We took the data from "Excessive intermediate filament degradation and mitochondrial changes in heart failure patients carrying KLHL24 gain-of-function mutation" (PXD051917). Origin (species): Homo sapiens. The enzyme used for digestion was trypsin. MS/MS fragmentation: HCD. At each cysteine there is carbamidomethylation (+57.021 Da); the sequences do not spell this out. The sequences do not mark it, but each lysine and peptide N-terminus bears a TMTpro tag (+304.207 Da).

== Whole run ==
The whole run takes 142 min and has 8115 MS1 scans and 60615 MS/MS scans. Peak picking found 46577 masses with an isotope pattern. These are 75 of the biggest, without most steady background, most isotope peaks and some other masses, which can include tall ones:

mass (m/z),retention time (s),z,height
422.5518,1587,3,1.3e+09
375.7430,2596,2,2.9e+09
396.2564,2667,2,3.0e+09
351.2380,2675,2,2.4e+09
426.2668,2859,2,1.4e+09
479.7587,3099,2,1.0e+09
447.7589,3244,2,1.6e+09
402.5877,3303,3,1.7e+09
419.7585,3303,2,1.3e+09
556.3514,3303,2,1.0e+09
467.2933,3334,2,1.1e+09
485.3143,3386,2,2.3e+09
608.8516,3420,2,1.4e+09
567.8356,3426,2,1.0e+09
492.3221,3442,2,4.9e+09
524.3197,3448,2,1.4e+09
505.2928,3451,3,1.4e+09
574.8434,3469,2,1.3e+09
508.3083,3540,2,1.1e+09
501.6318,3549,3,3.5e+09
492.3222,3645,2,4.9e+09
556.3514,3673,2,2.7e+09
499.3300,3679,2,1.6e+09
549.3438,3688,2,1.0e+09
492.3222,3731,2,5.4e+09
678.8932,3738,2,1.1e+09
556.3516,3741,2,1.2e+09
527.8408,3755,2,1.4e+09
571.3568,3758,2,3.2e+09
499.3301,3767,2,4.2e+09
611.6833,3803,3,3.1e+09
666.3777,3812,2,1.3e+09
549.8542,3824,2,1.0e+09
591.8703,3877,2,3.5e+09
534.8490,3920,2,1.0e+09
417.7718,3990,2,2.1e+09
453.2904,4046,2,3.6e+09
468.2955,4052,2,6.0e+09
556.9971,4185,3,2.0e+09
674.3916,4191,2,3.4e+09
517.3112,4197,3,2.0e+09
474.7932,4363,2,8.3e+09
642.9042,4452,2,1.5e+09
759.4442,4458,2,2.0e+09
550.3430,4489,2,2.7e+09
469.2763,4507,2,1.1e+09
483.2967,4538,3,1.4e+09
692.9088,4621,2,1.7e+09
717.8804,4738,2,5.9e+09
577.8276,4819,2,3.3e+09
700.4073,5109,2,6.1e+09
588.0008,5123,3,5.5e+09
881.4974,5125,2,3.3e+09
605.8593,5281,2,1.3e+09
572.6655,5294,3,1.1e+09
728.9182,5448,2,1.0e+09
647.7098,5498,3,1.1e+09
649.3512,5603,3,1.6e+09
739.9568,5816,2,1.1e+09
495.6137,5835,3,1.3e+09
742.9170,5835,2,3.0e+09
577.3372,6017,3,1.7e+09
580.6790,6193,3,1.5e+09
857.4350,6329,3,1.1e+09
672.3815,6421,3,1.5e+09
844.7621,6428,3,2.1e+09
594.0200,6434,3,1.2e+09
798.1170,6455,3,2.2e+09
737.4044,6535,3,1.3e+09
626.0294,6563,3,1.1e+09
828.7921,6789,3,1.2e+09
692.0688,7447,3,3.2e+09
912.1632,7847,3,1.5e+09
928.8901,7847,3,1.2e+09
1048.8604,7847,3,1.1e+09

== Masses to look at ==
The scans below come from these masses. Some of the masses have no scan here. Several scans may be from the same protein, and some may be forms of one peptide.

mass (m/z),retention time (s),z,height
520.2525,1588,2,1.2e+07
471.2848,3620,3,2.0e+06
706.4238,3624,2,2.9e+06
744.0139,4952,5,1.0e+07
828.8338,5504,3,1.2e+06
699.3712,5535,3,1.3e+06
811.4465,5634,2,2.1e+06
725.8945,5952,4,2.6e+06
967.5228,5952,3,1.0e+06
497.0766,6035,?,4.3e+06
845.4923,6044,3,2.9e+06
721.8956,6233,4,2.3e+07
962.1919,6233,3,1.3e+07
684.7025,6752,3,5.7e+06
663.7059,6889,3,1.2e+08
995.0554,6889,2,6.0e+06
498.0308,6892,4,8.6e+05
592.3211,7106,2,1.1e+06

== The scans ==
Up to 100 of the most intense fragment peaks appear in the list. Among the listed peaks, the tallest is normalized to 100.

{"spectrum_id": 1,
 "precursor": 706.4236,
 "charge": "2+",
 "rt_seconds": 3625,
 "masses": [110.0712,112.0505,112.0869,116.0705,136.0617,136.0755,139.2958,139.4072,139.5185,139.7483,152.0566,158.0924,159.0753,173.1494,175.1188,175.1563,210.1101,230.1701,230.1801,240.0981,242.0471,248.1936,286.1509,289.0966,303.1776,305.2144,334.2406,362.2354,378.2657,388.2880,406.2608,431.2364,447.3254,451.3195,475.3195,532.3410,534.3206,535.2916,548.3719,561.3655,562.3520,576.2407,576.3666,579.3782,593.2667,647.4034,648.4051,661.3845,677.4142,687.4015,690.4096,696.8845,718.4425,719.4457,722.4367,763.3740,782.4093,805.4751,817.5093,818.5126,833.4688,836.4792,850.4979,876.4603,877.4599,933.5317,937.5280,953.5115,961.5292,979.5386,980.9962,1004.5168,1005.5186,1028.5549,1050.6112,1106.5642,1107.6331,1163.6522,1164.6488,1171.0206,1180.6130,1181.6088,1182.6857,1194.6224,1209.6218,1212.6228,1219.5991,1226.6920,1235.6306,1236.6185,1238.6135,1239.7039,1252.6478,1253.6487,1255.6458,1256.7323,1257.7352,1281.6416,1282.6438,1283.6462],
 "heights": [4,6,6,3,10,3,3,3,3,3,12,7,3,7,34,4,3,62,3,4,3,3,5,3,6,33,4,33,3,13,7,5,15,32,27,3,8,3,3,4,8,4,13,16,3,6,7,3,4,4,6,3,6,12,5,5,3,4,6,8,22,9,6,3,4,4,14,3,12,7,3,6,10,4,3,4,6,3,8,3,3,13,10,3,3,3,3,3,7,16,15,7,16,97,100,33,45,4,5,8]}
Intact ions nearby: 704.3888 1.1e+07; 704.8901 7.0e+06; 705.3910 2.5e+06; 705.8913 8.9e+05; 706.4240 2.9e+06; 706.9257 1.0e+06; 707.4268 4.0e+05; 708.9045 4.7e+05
Proposed sequence: GITEQQK
Conf.: very likely, 95%
Runners-up: none
Source protein: X-ray repair cross-complementing protein 5 (XRCC5, P13010)
Fragment annotation: tag ion 305.2144, b1 362.2354, y1 451.3195, b2 475.3195, b5 833.4688, y2 579.3782, a2 447.3254, y5 937.5280, b3 576.3666, b6 961.5292, y4 836.4792, y2-NH3 562.3520, y3-NH3 690.4096, y2-H2O 561.3655, a5 805.4751, a6 933.5317, a1 334.2406, b4-H2O 687.4015, a3 548.3719, y6 1050.6112

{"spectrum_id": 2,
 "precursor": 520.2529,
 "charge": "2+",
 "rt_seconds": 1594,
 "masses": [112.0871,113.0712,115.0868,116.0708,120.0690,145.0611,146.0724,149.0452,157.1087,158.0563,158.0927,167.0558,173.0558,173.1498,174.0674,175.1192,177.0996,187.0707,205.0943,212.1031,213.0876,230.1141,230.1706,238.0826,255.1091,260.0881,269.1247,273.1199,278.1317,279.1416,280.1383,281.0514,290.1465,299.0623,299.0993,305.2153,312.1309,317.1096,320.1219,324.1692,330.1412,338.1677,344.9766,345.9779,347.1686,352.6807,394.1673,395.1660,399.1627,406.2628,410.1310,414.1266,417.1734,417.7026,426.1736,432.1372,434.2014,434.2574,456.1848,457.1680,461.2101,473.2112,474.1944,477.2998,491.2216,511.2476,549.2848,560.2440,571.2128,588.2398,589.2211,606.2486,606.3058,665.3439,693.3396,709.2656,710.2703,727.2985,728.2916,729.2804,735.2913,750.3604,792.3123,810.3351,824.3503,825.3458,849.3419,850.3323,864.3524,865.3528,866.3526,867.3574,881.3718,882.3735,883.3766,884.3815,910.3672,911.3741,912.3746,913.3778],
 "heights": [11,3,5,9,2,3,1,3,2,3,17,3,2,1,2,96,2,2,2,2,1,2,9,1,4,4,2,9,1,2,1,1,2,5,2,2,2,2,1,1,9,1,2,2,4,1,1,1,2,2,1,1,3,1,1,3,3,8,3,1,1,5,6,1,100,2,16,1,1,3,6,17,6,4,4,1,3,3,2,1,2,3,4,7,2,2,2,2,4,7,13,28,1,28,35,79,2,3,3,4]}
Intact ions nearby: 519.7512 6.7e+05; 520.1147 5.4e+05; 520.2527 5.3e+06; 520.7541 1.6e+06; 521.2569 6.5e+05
Proposed sequence: EDGSGDR
Conf.: near certain, 99%
Runners-up: none
Source protein: X-ray repair cross-complementing protein 5 (XRCC5, P13010)
Fragment annotation: y5 491.2216, y1 175.1192, y6 606.2486, y1-NH3 158.0927, b2 549.2848, imm(R-NH3) 112.0871, y3-NH3 330.1412, y2-NH3 273.1199, b1 434.2574, y6-NH3 589.2211, y5-NH3 474.1944, b3 606.3058, y5-H2O 473.2112, internal DGS 260.0881, a4 665.3439, y3 347.1686, b4 693.3396, b5 750.3604, internal GS 145.0611, y4-NH3 417.1734, y4 434.2014, y6-H2O 588.2398, prec-H2O++ 511.2476, y2 290.1465, internal DGSG 317.1096, internal DG 173.0558, a1 406.2628, tag ion 305.2153, y1-H2O 157.1087

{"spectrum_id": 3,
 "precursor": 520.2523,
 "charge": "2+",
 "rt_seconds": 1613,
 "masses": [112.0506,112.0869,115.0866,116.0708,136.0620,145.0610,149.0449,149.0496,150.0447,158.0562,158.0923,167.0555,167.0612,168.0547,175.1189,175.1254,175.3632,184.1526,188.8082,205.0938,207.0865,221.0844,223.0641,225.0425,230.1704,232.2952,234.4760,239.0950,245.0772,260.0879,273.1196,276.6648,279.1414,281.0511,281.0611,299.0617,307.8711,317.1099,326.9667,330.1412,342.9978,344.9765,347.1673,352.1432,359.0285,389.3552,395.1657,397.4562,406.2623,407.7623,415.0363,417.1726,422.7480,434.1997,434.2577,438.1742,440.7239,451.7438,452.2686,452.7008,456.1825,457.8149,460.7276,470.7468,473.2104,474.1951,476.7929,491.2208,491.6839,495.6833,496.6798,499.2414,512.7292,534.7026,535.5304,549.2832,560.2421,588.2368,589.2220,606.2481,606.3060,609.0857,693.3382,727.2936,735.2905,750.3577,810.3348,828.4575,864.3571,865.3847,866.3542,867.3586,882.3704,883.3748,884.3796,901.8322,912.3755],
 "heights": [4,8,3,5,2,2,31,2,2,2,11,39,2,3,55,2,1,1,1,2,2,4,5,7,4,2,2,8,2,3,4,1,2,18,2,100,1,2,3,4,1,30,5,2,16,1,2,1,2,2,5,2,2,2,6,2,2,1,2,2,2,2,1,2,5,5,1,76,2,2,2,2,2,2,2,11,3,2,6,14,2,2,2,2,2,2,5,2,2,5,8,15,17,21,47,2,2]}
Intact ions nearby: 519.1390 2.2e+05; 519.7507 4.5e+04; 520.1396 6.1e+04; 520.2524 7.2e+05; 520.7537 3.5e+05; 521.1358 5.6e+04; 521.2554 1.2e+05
Same precursor as scan 2 and at about the same time. The peaks in common include that scan's b3, b4, b5, y1, y3, y4, y5 and y6.
Proposed sequence: EDGSGDR
Conf.: near certain, 99%
Runners-up: none
Source protein: X-ray repair cross-complementing protein 5 (XRCC5, P13010)
Fragment annotation: y5 491.2208, y1 175.1189, y6 606.2481, y1-NH3 158.0923, b2 549.2832, imm(R-NH3) 112.0869, y6-NH3 589.2220, b1 434.2577, b6 865.3847, y3 347.1673, y5-NH3 474.1951, y5-H2O 473.2104, y3-NH3 330.1412, y2-NH3 273.1196, internal DGS 260.0879, b3 606.3060, b5 750.3577, b4 693.3382, a1 406.2623, y6-H2O 588.2368, y4-NH3 417.1726, internal DGSG 317.1099, y4 434.1997

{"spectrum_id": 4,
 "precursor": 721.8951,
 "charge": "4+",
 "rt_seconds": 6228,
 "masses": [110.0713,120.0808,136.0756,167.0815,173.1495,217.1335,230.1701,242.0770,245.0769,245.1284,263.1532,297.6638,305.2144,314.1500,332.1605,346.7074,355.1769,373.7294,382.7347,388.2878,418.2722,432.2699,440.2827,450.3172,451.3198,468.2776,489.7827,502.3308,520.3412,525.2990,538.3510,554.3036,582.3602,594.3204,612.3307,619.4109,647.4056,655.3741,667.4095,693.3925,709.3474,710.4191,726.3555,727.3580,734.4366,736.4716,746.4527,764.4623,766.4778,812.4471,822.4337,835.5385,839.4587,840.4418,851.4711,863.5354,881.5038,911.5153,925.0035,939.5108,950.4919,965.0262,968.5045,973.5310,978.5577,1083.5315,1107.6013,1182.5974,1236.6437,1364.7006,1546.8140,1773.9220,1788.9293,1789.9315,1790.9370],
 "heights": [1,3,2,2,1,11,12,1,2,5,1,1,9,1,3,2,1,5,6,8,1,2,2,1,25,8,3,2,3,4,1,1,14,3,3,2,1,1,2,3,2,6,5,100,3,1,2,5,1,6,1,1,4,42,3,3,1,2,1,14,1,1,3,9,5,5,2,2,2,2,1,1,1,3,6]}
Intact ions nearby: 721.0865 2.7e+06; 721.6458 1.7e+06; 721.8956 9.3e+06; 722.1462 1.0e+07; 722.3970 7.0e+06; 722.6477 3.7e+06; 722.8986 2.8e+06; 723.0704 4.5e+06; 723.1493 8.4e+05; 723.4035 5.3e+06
Proposed sequence: YGSDIVPFSKVDEEQMK
Conf.: near certain, 99%
Runners-up: none
Source protein: X-ray repair cross-complementing protein 5 (XRCC5, P13010)
Fragment annotation: b4 727.3580, b5 840.4418, y1 451.3198, b6 939.5108, y2 582.3602, internal PF-CO 217.1335, y11++ 973.5310, tag ion 305.2144, b1 468.2776, y3 710.4191, a5 812.4471, internal PFSKVD 978.5577, internal PF 245.1284, internal PFSK 764.4623, y6 1083.5315, y4 839.4587, b2 525.2990, imm(F) 120.0808, internal SKVD 734.4366, y9++ 851.4711, y5 968.5045, b3 612.3307, internal PFSKV 863.5354, b3-H2O 594.3204, y3-NH3 693.3925, internal SK 520.3412, internal PFS 332.1605, imm(Y) 136.0756, a1 440.2827, y7 1182.5974, internal SKV 619.4109, internal SK-H2O 502.3308, a6 911.5153, b4-H2O 709.3474, internal FSK 667.4095, internal DE 245.0769, y10++ 925.0035, y5-H2O 950.4919, internal FSKV 766.4778, internal KVD 647.4056, b5-H2O 822.4337, y11-NH3++ 965.0262, internal PFS-H2O 314.1500

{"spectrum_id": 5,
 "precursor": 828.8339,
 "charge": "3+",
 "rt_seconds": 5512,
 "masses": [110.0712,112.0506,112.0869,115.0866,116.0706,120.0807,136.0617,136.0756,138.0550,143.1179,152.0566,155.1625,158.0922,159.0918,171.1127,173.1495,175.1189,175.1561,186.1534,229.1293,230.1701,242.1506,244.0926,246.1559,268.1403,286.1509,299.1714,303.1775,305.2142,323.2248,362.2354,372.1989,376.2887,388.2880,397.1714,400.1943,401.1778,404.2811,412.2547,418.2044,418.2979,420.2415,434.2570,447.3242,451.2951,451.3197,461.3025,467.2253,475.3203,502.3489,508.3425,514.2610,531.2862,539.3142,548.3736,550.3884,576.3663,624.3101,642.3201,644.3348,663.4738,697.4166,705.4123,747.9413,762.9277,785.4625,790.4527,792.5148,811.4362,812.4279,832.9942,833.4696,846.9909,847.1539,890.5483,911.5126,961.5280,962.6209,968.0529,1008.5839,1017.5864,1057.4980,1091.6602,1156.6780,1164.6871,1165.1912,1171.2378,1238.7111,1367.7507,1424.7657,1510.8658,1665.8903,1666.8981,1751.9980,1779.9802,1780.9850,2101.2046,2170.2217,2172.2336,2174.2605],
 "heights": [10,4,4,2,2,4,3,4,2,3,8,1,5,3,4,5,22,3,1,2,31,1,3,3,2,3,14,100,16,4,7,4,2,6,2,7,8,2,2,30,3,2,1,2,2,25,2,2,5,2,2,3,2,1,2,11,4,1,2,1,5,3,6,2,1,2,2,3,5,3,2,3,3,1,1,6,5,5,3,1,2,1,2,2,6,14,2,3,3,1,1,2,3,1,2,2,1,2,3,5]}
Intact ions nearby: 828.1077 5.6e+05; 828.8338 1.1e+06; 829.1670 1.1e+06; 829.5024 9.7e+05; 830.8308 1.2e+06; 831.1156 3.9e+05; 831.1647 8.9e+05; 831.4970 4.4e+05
Relative to scan 1, the neutral mass is about 1072.65 Da heavier. The peaks in common include that scan's b1, b2, b3, b5, b6 and y1.
Proposed sequence: GITEQQKEGLEIVK
Conf.: near certain, 99%
Runners-up: none
Source protein: X-ray repair cross-complementing protein 5 (XRCC5, P13010)
Fragment annotation: y1 451.3197, tag ion 305.2142, y2 550.3884, b1 362.2354, b4 705.4123, b11++ 911.5126, y3 663.4738, b2 475.3203, b6 961.5280, y6 962.6209, b3 576.3663, b7++ 697.4166, b12++ 968.0529, y4 792.5148, b5 833.4696, b10++ 846.9909, y7 1091.6602, a2 447.3242, b9++ 790.4527, b13++ 1017.5864, a3 548.3736, y10++ 890.5483, b13-H2O++ 1008.5839

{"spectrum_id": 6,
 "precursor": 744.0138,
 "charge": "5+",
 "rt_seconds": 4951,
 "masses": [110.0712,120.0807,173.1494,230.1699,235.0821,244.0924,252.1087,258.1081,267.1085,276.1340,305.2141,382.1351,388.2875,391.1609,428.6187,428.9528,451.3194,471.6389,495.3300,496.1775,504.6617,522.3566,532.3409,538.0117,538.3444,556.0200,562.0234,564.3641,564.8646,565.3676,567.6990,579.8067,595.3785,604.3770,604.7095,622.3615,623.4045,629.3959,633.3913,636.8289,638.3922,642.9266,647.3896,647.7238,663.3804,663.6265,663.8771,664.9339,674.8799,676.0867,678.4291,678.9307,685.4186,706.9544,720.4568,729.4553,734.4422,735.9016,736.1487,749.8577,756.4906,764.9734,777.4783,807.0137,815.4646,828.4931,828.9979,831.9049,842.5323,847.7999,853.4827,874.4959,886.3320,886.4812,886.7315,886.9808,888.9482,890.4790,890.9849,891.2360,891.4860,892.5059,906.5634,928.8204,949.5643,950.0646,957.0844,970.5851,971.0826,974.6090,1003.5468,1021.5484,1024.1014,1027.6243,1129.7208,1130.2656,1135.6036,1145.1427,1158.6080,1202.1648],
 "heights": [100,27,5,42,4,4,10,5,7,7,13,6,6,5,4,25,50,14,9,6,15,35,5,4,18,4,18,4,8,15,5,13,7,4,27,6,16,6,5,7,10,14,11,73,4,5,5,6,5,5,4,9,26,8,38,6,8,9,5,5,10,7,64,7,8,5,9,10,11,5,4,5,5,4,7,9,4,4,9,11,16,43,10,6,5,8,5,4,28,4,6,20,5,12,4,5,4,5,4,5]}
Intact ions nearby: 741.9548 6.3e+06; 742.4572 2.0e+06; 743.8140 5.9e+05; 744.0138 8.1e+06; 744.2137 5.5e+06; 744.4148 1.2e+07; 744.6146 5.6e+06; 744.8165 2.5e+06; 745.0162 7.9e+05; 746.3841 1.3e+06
Proposed sequence: KKDQVTAQEIFQDNHEDGPTAK
Conf.: near certain, 99%
Runners-up: none
Source protein: X-ray repair cross-complementing protein 5 (XRCC5, P13010)
Fragment annotation: imm(H) 110.0712, b9+++ 647.7238, y5 777.4783, y1 451.3194, y6 892.5059, y4 720.4568, y2 522.3566, b9++ 971.0826, b8+++ 604.7095, imm(F) 120.0807, b10+++ 685.4186, b3+++ 428.9528, y7 1021.5484, b6+++ 538.3444, b7+++ 562.0234, y3 623.4045, b5+++ 504.6617, b3++ 642.9266, b4+++ 471.6389, tag ion 305.2141, y8++ 579.8067, b10++ 1027.6243, b7++ 842.5323, b8++ 906.5634, b5++ 756.4906, internal NH 252.1087, y12++ 831.9049, b4++ 706.9544, b11+++ 734.4422, b13+++ 815.4646, y9++ 636.8289, b6++ 807.0137, internal FQ 276.1340, internal HE 267.1085, internal DNHE 496.1775, internal HED 382.1351, internal FQD 391.1609, y6-H2O 874.4959, internal QE 258.1081, y11-NH3++ 749.8577, internal DQ 244.0924, y8 1158.6080, b14+++ 853.4827

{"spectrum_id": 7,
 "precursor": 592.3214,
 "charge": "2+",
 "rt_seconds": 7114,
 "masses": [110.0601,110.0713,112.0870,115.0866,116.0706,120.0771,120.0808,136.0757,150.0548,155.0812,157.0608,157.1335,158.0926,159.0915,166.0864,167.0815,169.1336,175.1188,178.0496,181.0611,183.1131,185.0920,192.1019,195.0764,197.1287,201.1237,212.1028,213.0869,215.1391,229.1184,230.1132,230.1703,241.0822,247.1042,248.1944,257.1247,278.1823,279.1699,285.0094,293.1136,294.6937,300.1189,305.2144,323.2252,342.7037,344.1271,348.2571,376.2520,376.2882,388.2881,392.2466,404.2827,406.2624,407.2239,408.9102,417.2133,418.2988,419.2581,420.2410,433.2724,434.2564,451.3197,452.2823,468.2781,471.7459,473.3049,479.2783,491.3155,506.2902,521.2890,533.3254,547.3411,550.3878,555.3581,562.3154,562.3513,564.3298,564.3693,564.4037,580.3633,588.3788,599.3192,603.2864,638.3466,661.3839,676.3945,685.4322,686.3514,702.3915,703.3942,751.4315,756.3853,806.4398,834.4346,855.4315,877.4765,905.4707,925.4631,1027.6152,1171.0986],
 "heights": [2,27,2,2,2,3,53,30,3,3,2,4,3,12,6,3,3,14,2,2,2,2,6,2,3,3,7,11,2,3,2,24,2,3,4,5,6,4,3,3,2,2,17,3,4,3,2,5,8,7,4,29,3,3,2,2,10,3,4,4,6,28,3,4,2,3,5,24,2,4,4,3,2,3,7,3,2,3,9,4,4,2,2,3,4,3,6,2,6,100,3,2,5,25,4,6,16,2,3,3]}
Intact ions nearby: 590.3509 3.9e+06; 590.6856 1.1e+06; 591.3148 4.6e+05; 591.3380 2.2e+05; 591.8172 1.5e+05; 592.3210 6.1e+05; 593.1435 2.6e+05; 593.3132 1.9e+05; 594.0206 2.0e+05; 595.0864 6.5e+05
Proposed sequence: unknown

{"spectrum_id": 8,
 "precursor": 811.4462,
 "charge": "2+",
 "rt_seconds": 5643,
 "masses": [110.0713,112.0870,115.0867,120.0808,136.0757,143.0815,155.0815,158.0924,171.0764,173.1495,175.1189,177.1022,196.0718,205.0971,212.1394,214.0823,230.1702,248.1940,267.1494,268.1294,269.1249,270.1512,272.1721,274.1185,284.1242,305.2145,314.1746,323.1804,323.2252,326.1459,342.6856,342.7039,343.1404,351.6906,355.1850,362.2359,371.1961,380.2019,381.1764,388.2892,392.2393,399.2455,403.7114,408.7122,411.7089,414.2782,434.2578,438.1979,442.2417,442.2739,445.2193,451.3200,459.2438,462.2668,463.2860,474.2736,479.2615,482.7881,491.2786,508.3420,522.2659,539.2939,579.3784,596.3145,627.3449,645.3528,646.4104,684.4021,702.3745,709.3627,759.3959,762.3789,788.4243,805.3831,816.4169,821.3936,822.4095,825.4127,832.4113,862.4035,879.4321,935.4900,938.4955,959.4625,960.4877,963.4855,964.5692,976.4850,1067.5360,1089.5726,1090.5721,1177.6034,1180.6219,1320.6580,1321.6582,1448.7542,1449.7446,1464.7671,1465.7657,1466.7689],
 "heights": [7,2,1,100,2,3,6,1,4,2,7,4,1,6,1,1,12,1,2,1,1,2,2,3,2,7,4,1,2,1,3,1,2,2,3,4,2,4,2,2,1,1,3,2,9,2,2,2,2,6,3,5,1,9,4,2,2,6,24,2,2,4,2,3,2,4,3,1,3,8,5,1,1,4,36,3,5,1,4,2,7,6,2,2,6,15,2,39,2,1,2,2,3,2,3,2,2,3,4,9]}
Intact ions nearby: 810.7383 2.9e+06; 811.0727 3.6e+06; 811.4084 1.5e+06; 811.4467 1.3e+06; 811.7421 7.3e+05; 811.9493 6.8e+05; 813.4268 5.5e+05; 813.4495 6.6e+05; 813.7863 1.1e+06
Proposed sequence: HIEIFTDLSSR
Conf.: near certain, 99%
Runners-up: none
Source protein: X-ray repair cross-complementing protein 5 (XRCC5, P13010)
Fragment annotation: imm(F) 120.0808, y4 462.2668, y1 175.1189, imm(H) 110.0713, tag ion 305.2145, b1 442.2739, y10 1180.6219, y8 938.4955, a1 414.2782, y9 1067.5360, imm(R-NH3) 112.0870, y1-NH3 158.0924, y7 825.4127, b3 684.4021

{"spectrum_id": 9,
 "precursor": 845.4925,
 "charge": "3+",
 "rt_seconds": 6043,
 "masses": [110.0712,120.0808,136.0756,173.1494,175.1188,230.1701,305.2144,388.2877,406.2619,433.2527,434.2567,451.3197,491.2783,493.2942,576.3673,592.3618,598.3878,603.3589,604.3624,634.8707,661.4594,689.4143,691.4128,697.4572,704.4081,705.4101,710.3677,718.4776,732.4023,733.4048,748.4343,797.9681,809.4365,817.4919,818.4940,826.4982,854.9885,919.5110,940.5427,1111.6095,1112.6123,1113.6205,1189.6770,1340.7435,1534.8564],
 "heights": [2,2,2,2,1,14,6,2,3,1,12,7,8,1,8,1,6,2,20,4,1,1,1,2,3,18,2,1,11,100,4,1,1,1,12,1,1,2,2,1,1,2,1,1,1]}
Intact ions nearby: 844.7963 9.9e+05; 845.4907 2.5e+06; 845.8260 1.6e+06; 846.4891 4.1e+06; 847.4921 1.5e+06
Proposed sequence: TSVKEDLNVNEVFK
Conf.: very likely, 90%
Runners-up: none
Source protein: Ras-related protein Rab-23 (RAB23, Q9ULC3)
Fragment annotation: y1 451.3197, tag ion 305.2144, y2 598.3878, b6++ 634.8707, b8++ 748.4343, b1 406.2619, y3 697.4572, y5 940.5427, imm(F) 120.0808, b11++ 919.5110, b2 493.2942, b3 592.3618, b7++ 691.4128, b10++ 854.9885, b9++ 797.9681, y4 826.4982

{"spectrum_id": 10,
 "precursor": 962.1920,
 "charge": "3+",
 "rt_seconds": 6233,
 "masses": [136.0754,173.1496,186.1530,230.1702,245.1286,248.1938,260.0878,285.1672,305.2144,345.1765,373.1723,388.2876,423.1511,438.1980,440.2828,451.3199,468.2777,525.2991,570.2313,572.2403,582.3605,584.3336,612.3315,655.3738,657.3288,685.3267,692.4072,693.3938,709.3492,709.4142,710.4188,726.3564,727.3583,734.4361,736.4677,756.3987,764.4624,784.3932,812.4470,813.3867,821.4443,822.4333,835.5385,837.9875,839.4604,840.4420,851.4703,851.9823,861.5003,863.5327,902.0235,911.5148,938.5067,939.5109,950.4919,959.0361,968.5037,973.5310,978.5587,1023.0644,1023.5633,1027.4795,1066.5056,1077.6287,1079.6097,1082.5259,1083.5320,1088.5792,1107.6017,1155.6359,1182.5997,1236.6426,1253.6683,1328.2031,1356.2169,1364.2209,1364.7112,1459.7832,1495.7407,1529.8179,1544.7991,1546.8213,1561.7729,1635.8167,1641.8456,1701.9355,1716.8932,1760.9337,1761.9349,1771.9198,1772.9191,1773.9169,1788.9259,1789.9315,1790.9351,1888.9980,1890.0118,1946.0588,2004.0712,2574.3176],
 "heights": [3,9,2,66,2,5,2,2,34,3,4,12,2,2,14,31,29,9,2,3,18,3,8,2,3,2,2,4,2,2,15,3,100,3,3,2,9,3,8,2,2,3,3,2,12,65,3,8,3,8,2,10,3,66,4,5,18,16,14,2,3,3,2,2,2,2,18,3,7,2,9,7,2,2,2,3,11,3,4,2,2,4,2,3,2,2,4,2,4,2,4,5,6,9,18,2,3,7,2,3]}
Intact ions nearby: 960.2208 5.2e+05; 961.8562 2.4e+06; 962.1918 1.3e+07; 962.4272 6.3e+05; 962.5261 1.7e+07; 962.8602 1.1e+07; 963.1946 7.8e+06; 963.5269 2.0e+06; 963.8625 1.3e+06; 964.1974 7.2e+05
The same neutral mass as scan 4, at another charge and at about the same time. Shared peaks include scan 4's y2, y3, y4, y5, y6, y7, y9++ and y11++.
Proposed sequence: YGSDIVPFSKVDEEQMK
Conf.: near certain, 99%
Runners-up: none
Source protein: X-ray repair cross-complementing protein 5 (XRCC5, P13010)
Fragment annotation: b4 727.3583, b6 939.5109, b5 840.4420, tag ion 305.2144, y1 451.3199, b1 468.2777, y2 582.3605, y5 968.5037, y6 1083.5320, y11++ 973.5310, y3 710.4188, internal PFSKVD 978.5587, a1 440.2828, y4 839.4604, a6 911.5148, y7 1182.5997, internal PFSK 764.4624, b2 525.2991, a5 812.4470, internal PFSKV 863.5327, b3 612.3315, b10++ 851.9823, y11 1946.0588, b12++ 959.0361, y3-NH3 693.3938, y5-H2O 950.4919, internal GSDI 373.1723, b13++ 1023.5633, b5-H2O 822.4333, a3 584.3336, imm(Y) 136.0754, internal SKVD 734.4361, y9++ 851.4703, y4-H2O 821.4443, y13++ 1079.6097, y3-H2O 692.4072, y9 1701.9355, y12++ 1023.0644, internal GSD 260.0878, b4-H2O 709.3492, y6-NH3 1066.5056, internal PF 245.1286

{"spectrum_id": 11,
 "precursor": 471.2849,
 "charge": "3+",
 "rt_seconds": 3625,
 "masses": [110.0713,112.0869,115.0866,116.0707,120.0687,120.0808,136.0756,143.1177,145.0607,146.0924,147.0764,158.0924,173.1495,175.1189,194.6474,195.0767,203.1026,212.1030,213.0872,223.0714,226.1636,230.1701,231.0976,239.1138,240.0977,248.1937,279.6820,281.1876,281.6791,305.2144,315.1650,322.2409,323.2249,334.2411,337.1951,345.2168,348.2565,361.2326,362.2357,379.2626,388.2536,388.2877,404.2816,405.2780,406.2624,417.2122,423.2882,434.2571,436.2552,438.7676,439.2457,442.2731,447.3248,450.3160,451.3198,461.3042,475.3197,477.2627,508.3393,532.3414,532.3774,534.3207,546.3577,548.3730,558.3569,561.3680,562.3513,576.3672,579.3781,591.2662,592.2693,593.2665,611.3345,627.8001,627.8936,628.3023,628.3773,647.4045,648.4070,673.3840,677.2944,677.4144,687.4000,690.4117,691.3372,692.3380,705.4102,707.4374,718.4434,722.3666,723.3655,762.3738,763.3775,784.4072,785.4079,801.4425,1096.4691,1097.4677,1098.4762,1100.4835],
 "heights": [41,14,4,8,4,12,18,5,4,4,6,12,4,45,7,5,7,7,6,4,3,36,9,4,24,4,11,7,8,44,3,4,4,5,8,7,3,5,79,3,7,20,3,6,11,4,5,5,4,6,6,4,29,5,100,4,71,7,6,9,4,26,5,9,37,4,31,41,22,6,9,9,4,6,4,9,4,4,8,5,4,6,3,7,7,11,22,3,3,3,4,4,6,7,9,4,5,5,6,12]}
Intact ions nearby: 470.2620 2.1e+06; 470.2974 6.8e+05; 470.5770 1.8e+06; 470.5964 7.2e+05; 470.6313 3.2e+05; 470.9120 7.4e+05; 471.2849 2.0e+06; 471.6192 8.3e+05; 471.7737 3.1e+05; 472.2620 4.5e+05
Same neutral mass as scan 1, in a different charge state and at about the same time. The peaks in common include that scan's b1, b2, b3, y1 and y2.
Proposed sequence: GITEQQK
Conf.: very likely, 95%
Runners-up: none
Source protein: X-ray repair cross-complementing protein 5 (XRCC5, P13010)
Fragment annotation: y1 451.3198, b1 362.2357, b2 475.3197, tag ion 305.2144, b3 576.3672, b3-H2O 558.3569, y2-NH3 562.3513, a2 447.3248, b4 705.4102, y2 579.3781, a3 548.3730, y2-NH3++ 281.6791, y3-NH3 690.4117, a4 677.4144, a1 334.2411, y2-H2O 561.3680, y1++ 226.1636, b4-H2O 687.4000, y3 707.4374

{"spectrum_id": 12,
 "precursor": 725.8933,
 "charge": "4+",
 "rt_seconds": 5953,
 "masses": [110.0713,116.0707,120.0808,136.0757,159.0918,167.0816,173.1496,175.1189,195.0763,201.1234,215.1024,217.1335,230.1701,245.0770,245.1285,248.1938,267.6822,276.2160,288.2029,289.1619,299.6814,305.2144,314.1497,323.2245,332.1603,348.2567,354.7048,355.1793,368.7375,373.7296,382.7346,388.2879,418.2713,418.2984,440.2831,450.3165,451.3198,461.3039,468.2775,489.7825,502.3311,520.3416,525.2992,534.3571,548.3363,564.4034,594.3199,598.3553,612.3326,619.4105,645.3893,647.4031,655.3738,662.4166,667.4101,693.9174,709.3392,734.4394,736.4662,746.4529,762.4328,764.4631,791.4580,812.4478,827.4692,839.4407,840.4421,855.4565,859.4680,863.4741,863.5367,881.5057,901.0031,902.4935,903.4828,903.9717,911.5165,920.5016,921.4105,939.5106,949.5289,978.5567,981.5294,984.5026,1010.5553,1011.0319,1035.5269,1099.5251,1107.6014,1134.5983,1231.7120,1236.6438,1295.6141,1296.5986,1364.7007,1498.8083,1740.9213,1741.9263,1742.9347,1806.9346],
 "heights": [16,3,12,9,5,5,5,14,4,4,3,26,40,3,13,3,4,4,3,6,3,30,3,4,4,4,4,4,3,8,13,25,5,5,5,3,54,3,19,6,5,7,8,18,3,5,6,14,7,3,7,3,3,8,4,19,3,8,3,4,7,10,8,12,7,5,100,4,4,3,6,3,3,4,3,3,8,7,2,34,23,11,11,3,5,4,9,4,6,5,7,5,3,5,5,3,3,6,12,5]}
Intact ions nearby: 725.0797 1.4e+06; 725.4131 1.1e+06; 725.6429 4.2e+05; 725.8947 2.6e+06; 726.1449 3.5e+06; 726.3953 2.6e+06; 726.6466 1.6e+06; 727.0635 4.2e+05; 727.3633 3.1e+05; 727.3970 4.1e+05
Against scan 10, this peptide measures about 15.99 Da heavier. The peaks in common include that scan's b1, b2, b3, b5, b6 and y1. Shifted by that mass, divided by the ion's charge: scan 10's y2 to 598.3553, y4 to 855.4565, y5 to 984.5026, y6 to 1099.5251, y9++ to 859.4680.
Proposed sequence: YGSDIVPFSKVDEEQM[+15.9949]K
Conf.: near certain, 99%
Runners-up: none
Source protein: X-ray repair cross-complementing protein 5 (XRCC5, P13010)
Fragment annotation: b5 840.4421, y1 451.3198, b6 939.5106, tag ion 305.2144, y11-CH4SO++ 949.5289, b1 468.2775, y2-CH4SO 534.3571, y2 598.3553, imm(F) 120.0808, a5 812.4478, internal PFSKVD 978.5567, y11++ 981.5294, internal PFSK 764.4631, y6-CH4SO 1035.5269, imm(Y) 136.0757, y3-CH4SO 662.4166, a6 911.5165, internal SKVD 734.4394, y4-CH4SO 791.4580, b2 525.2992, b3 612.3326, y9-CH4SO++ 827.4692, y5-CH4SO 920.5016, internal PFSKV 863.5367, b3-H2O 594.3199, y7-CH4SO 1134.5983, a1 440.2831, y6 1099.5251, internal FSK 667.4101, y9++ 859.4680, y4 855.4565, internal PFS 332.1603, y2-CH4SO++ 267.6822, internal SKV 619.4105, internal PFS-H2O 314.1497, y5 984.5026, internal KVD 647.4031, y2++ 299.6814

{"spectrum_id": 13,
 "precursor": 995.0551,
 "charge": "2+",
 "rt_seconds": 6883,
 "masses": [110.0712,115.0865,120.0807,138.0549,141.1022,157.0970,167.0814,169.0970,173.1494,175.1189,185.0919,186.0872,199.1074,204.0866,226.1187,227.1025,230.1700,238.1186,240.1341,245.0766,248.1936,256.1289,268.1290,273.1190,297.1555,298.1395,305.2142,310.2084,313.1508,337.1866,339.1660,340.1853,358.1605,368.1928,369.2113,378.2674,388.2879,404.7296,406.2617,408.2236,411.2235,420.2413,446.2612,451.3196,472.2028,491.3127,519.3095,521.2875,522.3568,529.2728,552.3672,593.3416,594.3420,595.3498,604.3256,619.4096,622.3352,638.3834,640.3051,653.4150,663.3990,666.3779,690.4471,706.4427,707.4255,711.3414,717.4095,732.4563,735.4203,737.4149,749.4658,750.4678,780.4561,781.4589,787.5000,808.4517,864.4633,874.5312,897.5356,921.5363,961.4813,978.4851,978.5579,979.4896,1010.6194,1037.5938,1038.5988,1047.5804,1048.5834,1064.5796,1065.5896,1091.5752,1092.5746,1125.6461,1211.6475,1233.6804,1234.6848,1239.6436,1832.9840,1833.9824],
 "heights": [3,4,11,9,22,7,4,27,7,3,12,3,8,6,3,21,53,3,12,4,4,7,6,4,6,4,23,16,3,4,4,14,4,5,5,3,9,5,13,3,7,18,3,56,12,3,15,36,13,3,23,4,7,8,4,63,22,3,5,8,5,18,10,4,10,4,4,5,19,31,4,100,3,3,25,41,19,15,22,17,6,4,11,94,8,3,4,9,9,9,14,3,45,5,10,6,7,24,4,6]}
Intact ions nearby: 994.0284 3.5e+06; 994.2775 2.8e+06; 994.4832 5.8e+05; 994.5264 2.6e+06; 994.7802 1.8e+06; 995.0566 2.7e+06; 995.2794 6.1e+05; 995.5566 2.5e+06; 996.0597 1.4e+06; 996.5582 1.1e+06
Proposed sequence: TDTLEDLFPTTK
Conf.: near certain, 99%
Runners-up: none
Source protein: X-ray repair cross-complementing protein 5 (XRCC5, P13010)
Fragment annotation: y4 750.4678, b6 979.4896, y1 451.3196, b7 1092.5746, b2 521.2875, b8 1239.6436, y2 552.3672, tag ion 305.2142, y5 897.5356, b3 622.3352, b4 735.4203, b5 864.4633, b1 406.2617, imm(F) 120.0807, a8 1211.6475, a4 707.4255, a7 1064.5796, y6 1010.6194, y3 653.4150, internal PT 199.1074, a3 594.3420, b6-H2O 961.4813, y4-H2O 732.4563, y7 1125.6461, b3-H2O 604.3256, internal ED 245.0766, b4-H2O 717.4095, internal LED 358.1605, a1 378.2674

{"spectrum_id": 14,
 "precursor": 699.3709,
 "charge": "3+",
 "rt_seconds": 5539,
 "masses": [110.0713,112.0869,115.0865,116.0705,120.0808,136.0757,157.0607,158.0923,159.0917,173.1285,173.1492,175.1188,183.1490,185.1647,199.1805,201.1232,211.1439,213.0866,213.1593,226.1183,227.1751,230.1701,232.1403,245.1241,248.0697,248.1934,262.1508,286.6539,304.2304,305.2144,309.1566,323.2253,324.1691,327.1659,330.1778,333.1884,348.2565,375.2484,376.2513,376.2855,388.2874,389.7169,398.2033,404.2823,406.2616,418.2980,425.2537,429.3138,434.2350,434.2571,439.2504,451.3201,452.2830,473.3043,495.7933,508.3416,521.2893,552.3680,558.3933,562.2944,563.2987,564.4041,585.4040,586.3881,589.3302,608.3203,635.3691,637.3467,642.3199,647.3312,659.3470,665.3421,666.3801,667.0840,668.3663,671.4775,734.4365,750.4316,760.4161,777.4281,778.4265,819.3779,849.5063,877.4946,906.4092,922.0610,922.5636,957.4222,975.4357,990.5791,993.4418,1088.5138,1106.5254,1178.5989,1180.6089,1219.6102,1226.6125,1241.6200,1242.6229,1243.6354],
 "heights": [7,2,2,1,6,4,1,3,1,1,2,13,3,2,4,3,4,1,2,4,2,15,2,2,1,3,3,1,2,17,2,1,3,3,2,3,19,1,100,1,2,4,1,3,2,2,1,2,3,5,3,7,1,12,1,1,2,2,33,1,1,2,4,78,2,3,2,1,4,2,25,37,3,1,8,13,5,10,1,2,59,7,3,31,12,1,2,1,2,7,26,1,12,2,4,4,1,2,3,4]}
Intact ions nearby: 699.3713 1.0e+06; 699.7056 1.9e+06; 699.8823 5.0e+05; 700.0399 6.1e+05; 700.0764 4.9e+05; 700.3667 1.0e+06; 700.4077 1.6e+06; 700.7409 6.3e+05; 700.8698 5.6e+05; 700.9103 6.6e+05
Proposed sequence: ESSGLVLLSSCPQTASR
Conf.: near certain, 99%
Runners-up: none
Source protein: Mitochondrial mRNA pseudouridine synthase RPUSD3 (RPUSD3, Q6P087)
Fragment annotation: b5 778.4265, b4 665.3421, b6 877.4946, y9 993.4418, y6 659.3470, tag ion 305.2144, y1 175.1188, y10 1106.5254, y8 906.4092, a5 750.4316, b7 990.5791, y7 819.3779, b1 434.2571, y11 1219.6102, y6-NH3 642.3199, y1-NH3 158.0923, y2 262.1508, y4 434.2350, b3 608.3203, internal PQT 327.1659, y3 333.1884, b4-H2O 647.3312, a1 406.2616, y9-H2O 975.4357, y6++ 330.1778, y2-NH3 245.1241, b2 521.2893, internal PQT-H2O 309.1566, imm(R-NH3) 112.0869, y10-H2O 1088.5138, internal PQTA 398.2033, a4 637.3467, y5 562.2944, b5-H2O 760.4161

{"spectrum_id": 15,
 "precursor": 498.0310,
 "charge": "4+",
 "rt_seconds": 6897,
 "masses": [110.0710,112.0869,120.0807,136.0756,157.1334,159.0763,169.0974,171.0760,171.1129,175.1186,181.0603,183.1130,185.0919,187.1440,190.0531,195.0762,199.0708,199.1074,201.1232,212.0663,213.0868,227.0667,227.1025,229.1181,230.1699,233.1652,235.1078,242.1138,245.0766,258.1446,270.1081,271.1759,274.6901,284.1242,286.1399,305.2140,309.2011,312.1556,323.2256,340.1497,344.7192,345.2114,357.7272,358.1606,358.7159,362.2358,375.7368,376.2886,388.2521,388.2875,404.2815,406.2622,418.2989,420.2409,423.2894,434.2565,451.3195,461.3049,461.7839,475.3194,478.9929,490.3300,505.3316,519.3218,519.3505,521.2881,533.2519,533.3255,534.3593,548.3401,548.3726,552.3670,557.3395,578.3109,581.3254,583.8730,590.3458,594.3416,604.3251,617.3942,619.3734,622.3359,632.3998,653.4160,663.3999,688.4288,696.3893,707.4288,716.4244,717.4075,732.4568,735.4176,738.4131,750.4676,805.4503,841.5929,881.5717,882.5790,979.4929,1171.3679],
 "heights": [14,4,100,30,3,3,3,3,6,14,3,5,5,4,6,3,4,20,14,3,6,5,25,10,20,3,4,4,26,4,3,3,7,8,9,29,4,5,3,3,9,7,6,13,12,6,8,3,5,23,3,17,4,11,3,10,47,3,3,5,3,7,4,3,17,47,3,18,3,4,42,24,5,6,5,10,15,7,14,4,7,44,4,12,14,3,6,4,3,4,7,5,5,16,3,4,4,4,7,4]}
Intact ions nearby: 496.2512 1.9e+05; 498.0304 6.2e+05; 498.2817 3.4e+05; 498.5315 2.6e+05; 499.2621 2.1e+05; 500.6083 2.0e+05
The same neutral mass as scan 13, at another charge and at about the same time. Recurring here: that scan's b2, b3, b4, b6, y1, y2, y3 and y4.
Proposed sequence: TDTLEDLFPTTK
Conf.: near certain, 99%
Runners-up: none
Source protein: X-ray repair cross-complementing protein 5 (XRCC5, P13010)
Fragment annotation: imm(F) 120.0807, y1 451.3195, b2 521.2881, b3 622.3359, tag ion 305.2140, y2 552.3670, b1 406.2622, y4 750.4676, b3-H2O 604.3251, internal LED 358.1606, y3 653.4160, y4++ 375.7368, b6 979.4929, a3 594.3416, y4-H2O 732.4568, b4 735.4176, b4-H2O 717.4075, a4 707.4288, internal LED-H2O 340.1497, y2-H2O 534.3593

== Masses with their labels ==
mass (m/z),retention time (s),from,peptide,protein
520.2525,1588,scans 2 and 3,EDGSGDR,XRCC5
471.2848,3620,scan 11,GITEQQK,XRCC5
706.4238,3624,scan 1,GITEQQK,XRCC5
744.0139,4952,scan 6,KKDQVTAQEIFQDNHEDGPTAK,XRCC5
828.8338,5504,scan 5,GITEQQKEGLEIVK,XRCC5
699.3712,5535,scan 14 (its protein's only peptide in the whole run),ESSGLVLLSSCPQTASR,RPUSD3 (rests on one peptide)
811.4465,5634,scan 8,HIEIFTDLSSR,XRCC5
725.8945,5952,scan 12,YGSDIVPFSKVDEEQM[+15.9949]K,XRCC5
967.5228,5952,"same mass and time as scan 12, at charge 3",YGSDIVPFSKVDEEQM[+15.9949]K,XRCC5
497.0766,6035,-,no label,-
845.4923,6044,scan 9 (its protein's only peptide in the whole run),TSVKEDLNVNEVFK,RAB23 (rests on one peptide)
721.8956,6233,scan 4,YGSDIVPFSKVDEEQMK,XRCC5
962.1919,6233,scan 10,YGSDIVPFSKVDEEQMK,XRCC5
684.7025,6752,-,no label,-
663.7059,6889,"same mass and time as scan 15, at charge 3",TDTLEDLFPTTK,XRCC5
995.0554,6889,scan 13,TDTLEDLFPTTK,XRCC5
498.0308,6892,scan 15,TDTLEDLFPTTK,XRCC5
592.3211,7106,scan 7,no label,-

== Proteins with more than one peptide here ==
- Scans 1, 2, 3, 4, 5, 6, 8, 10, 11, 12, 13 and 15: 7 peptides of X-ray repair cross-complementing protein 5 (XRCC5, P13010). These scans cover residues 131-141, 172-178, 196-209, 316-332, 470-481 and 544-565 of its 732 residues.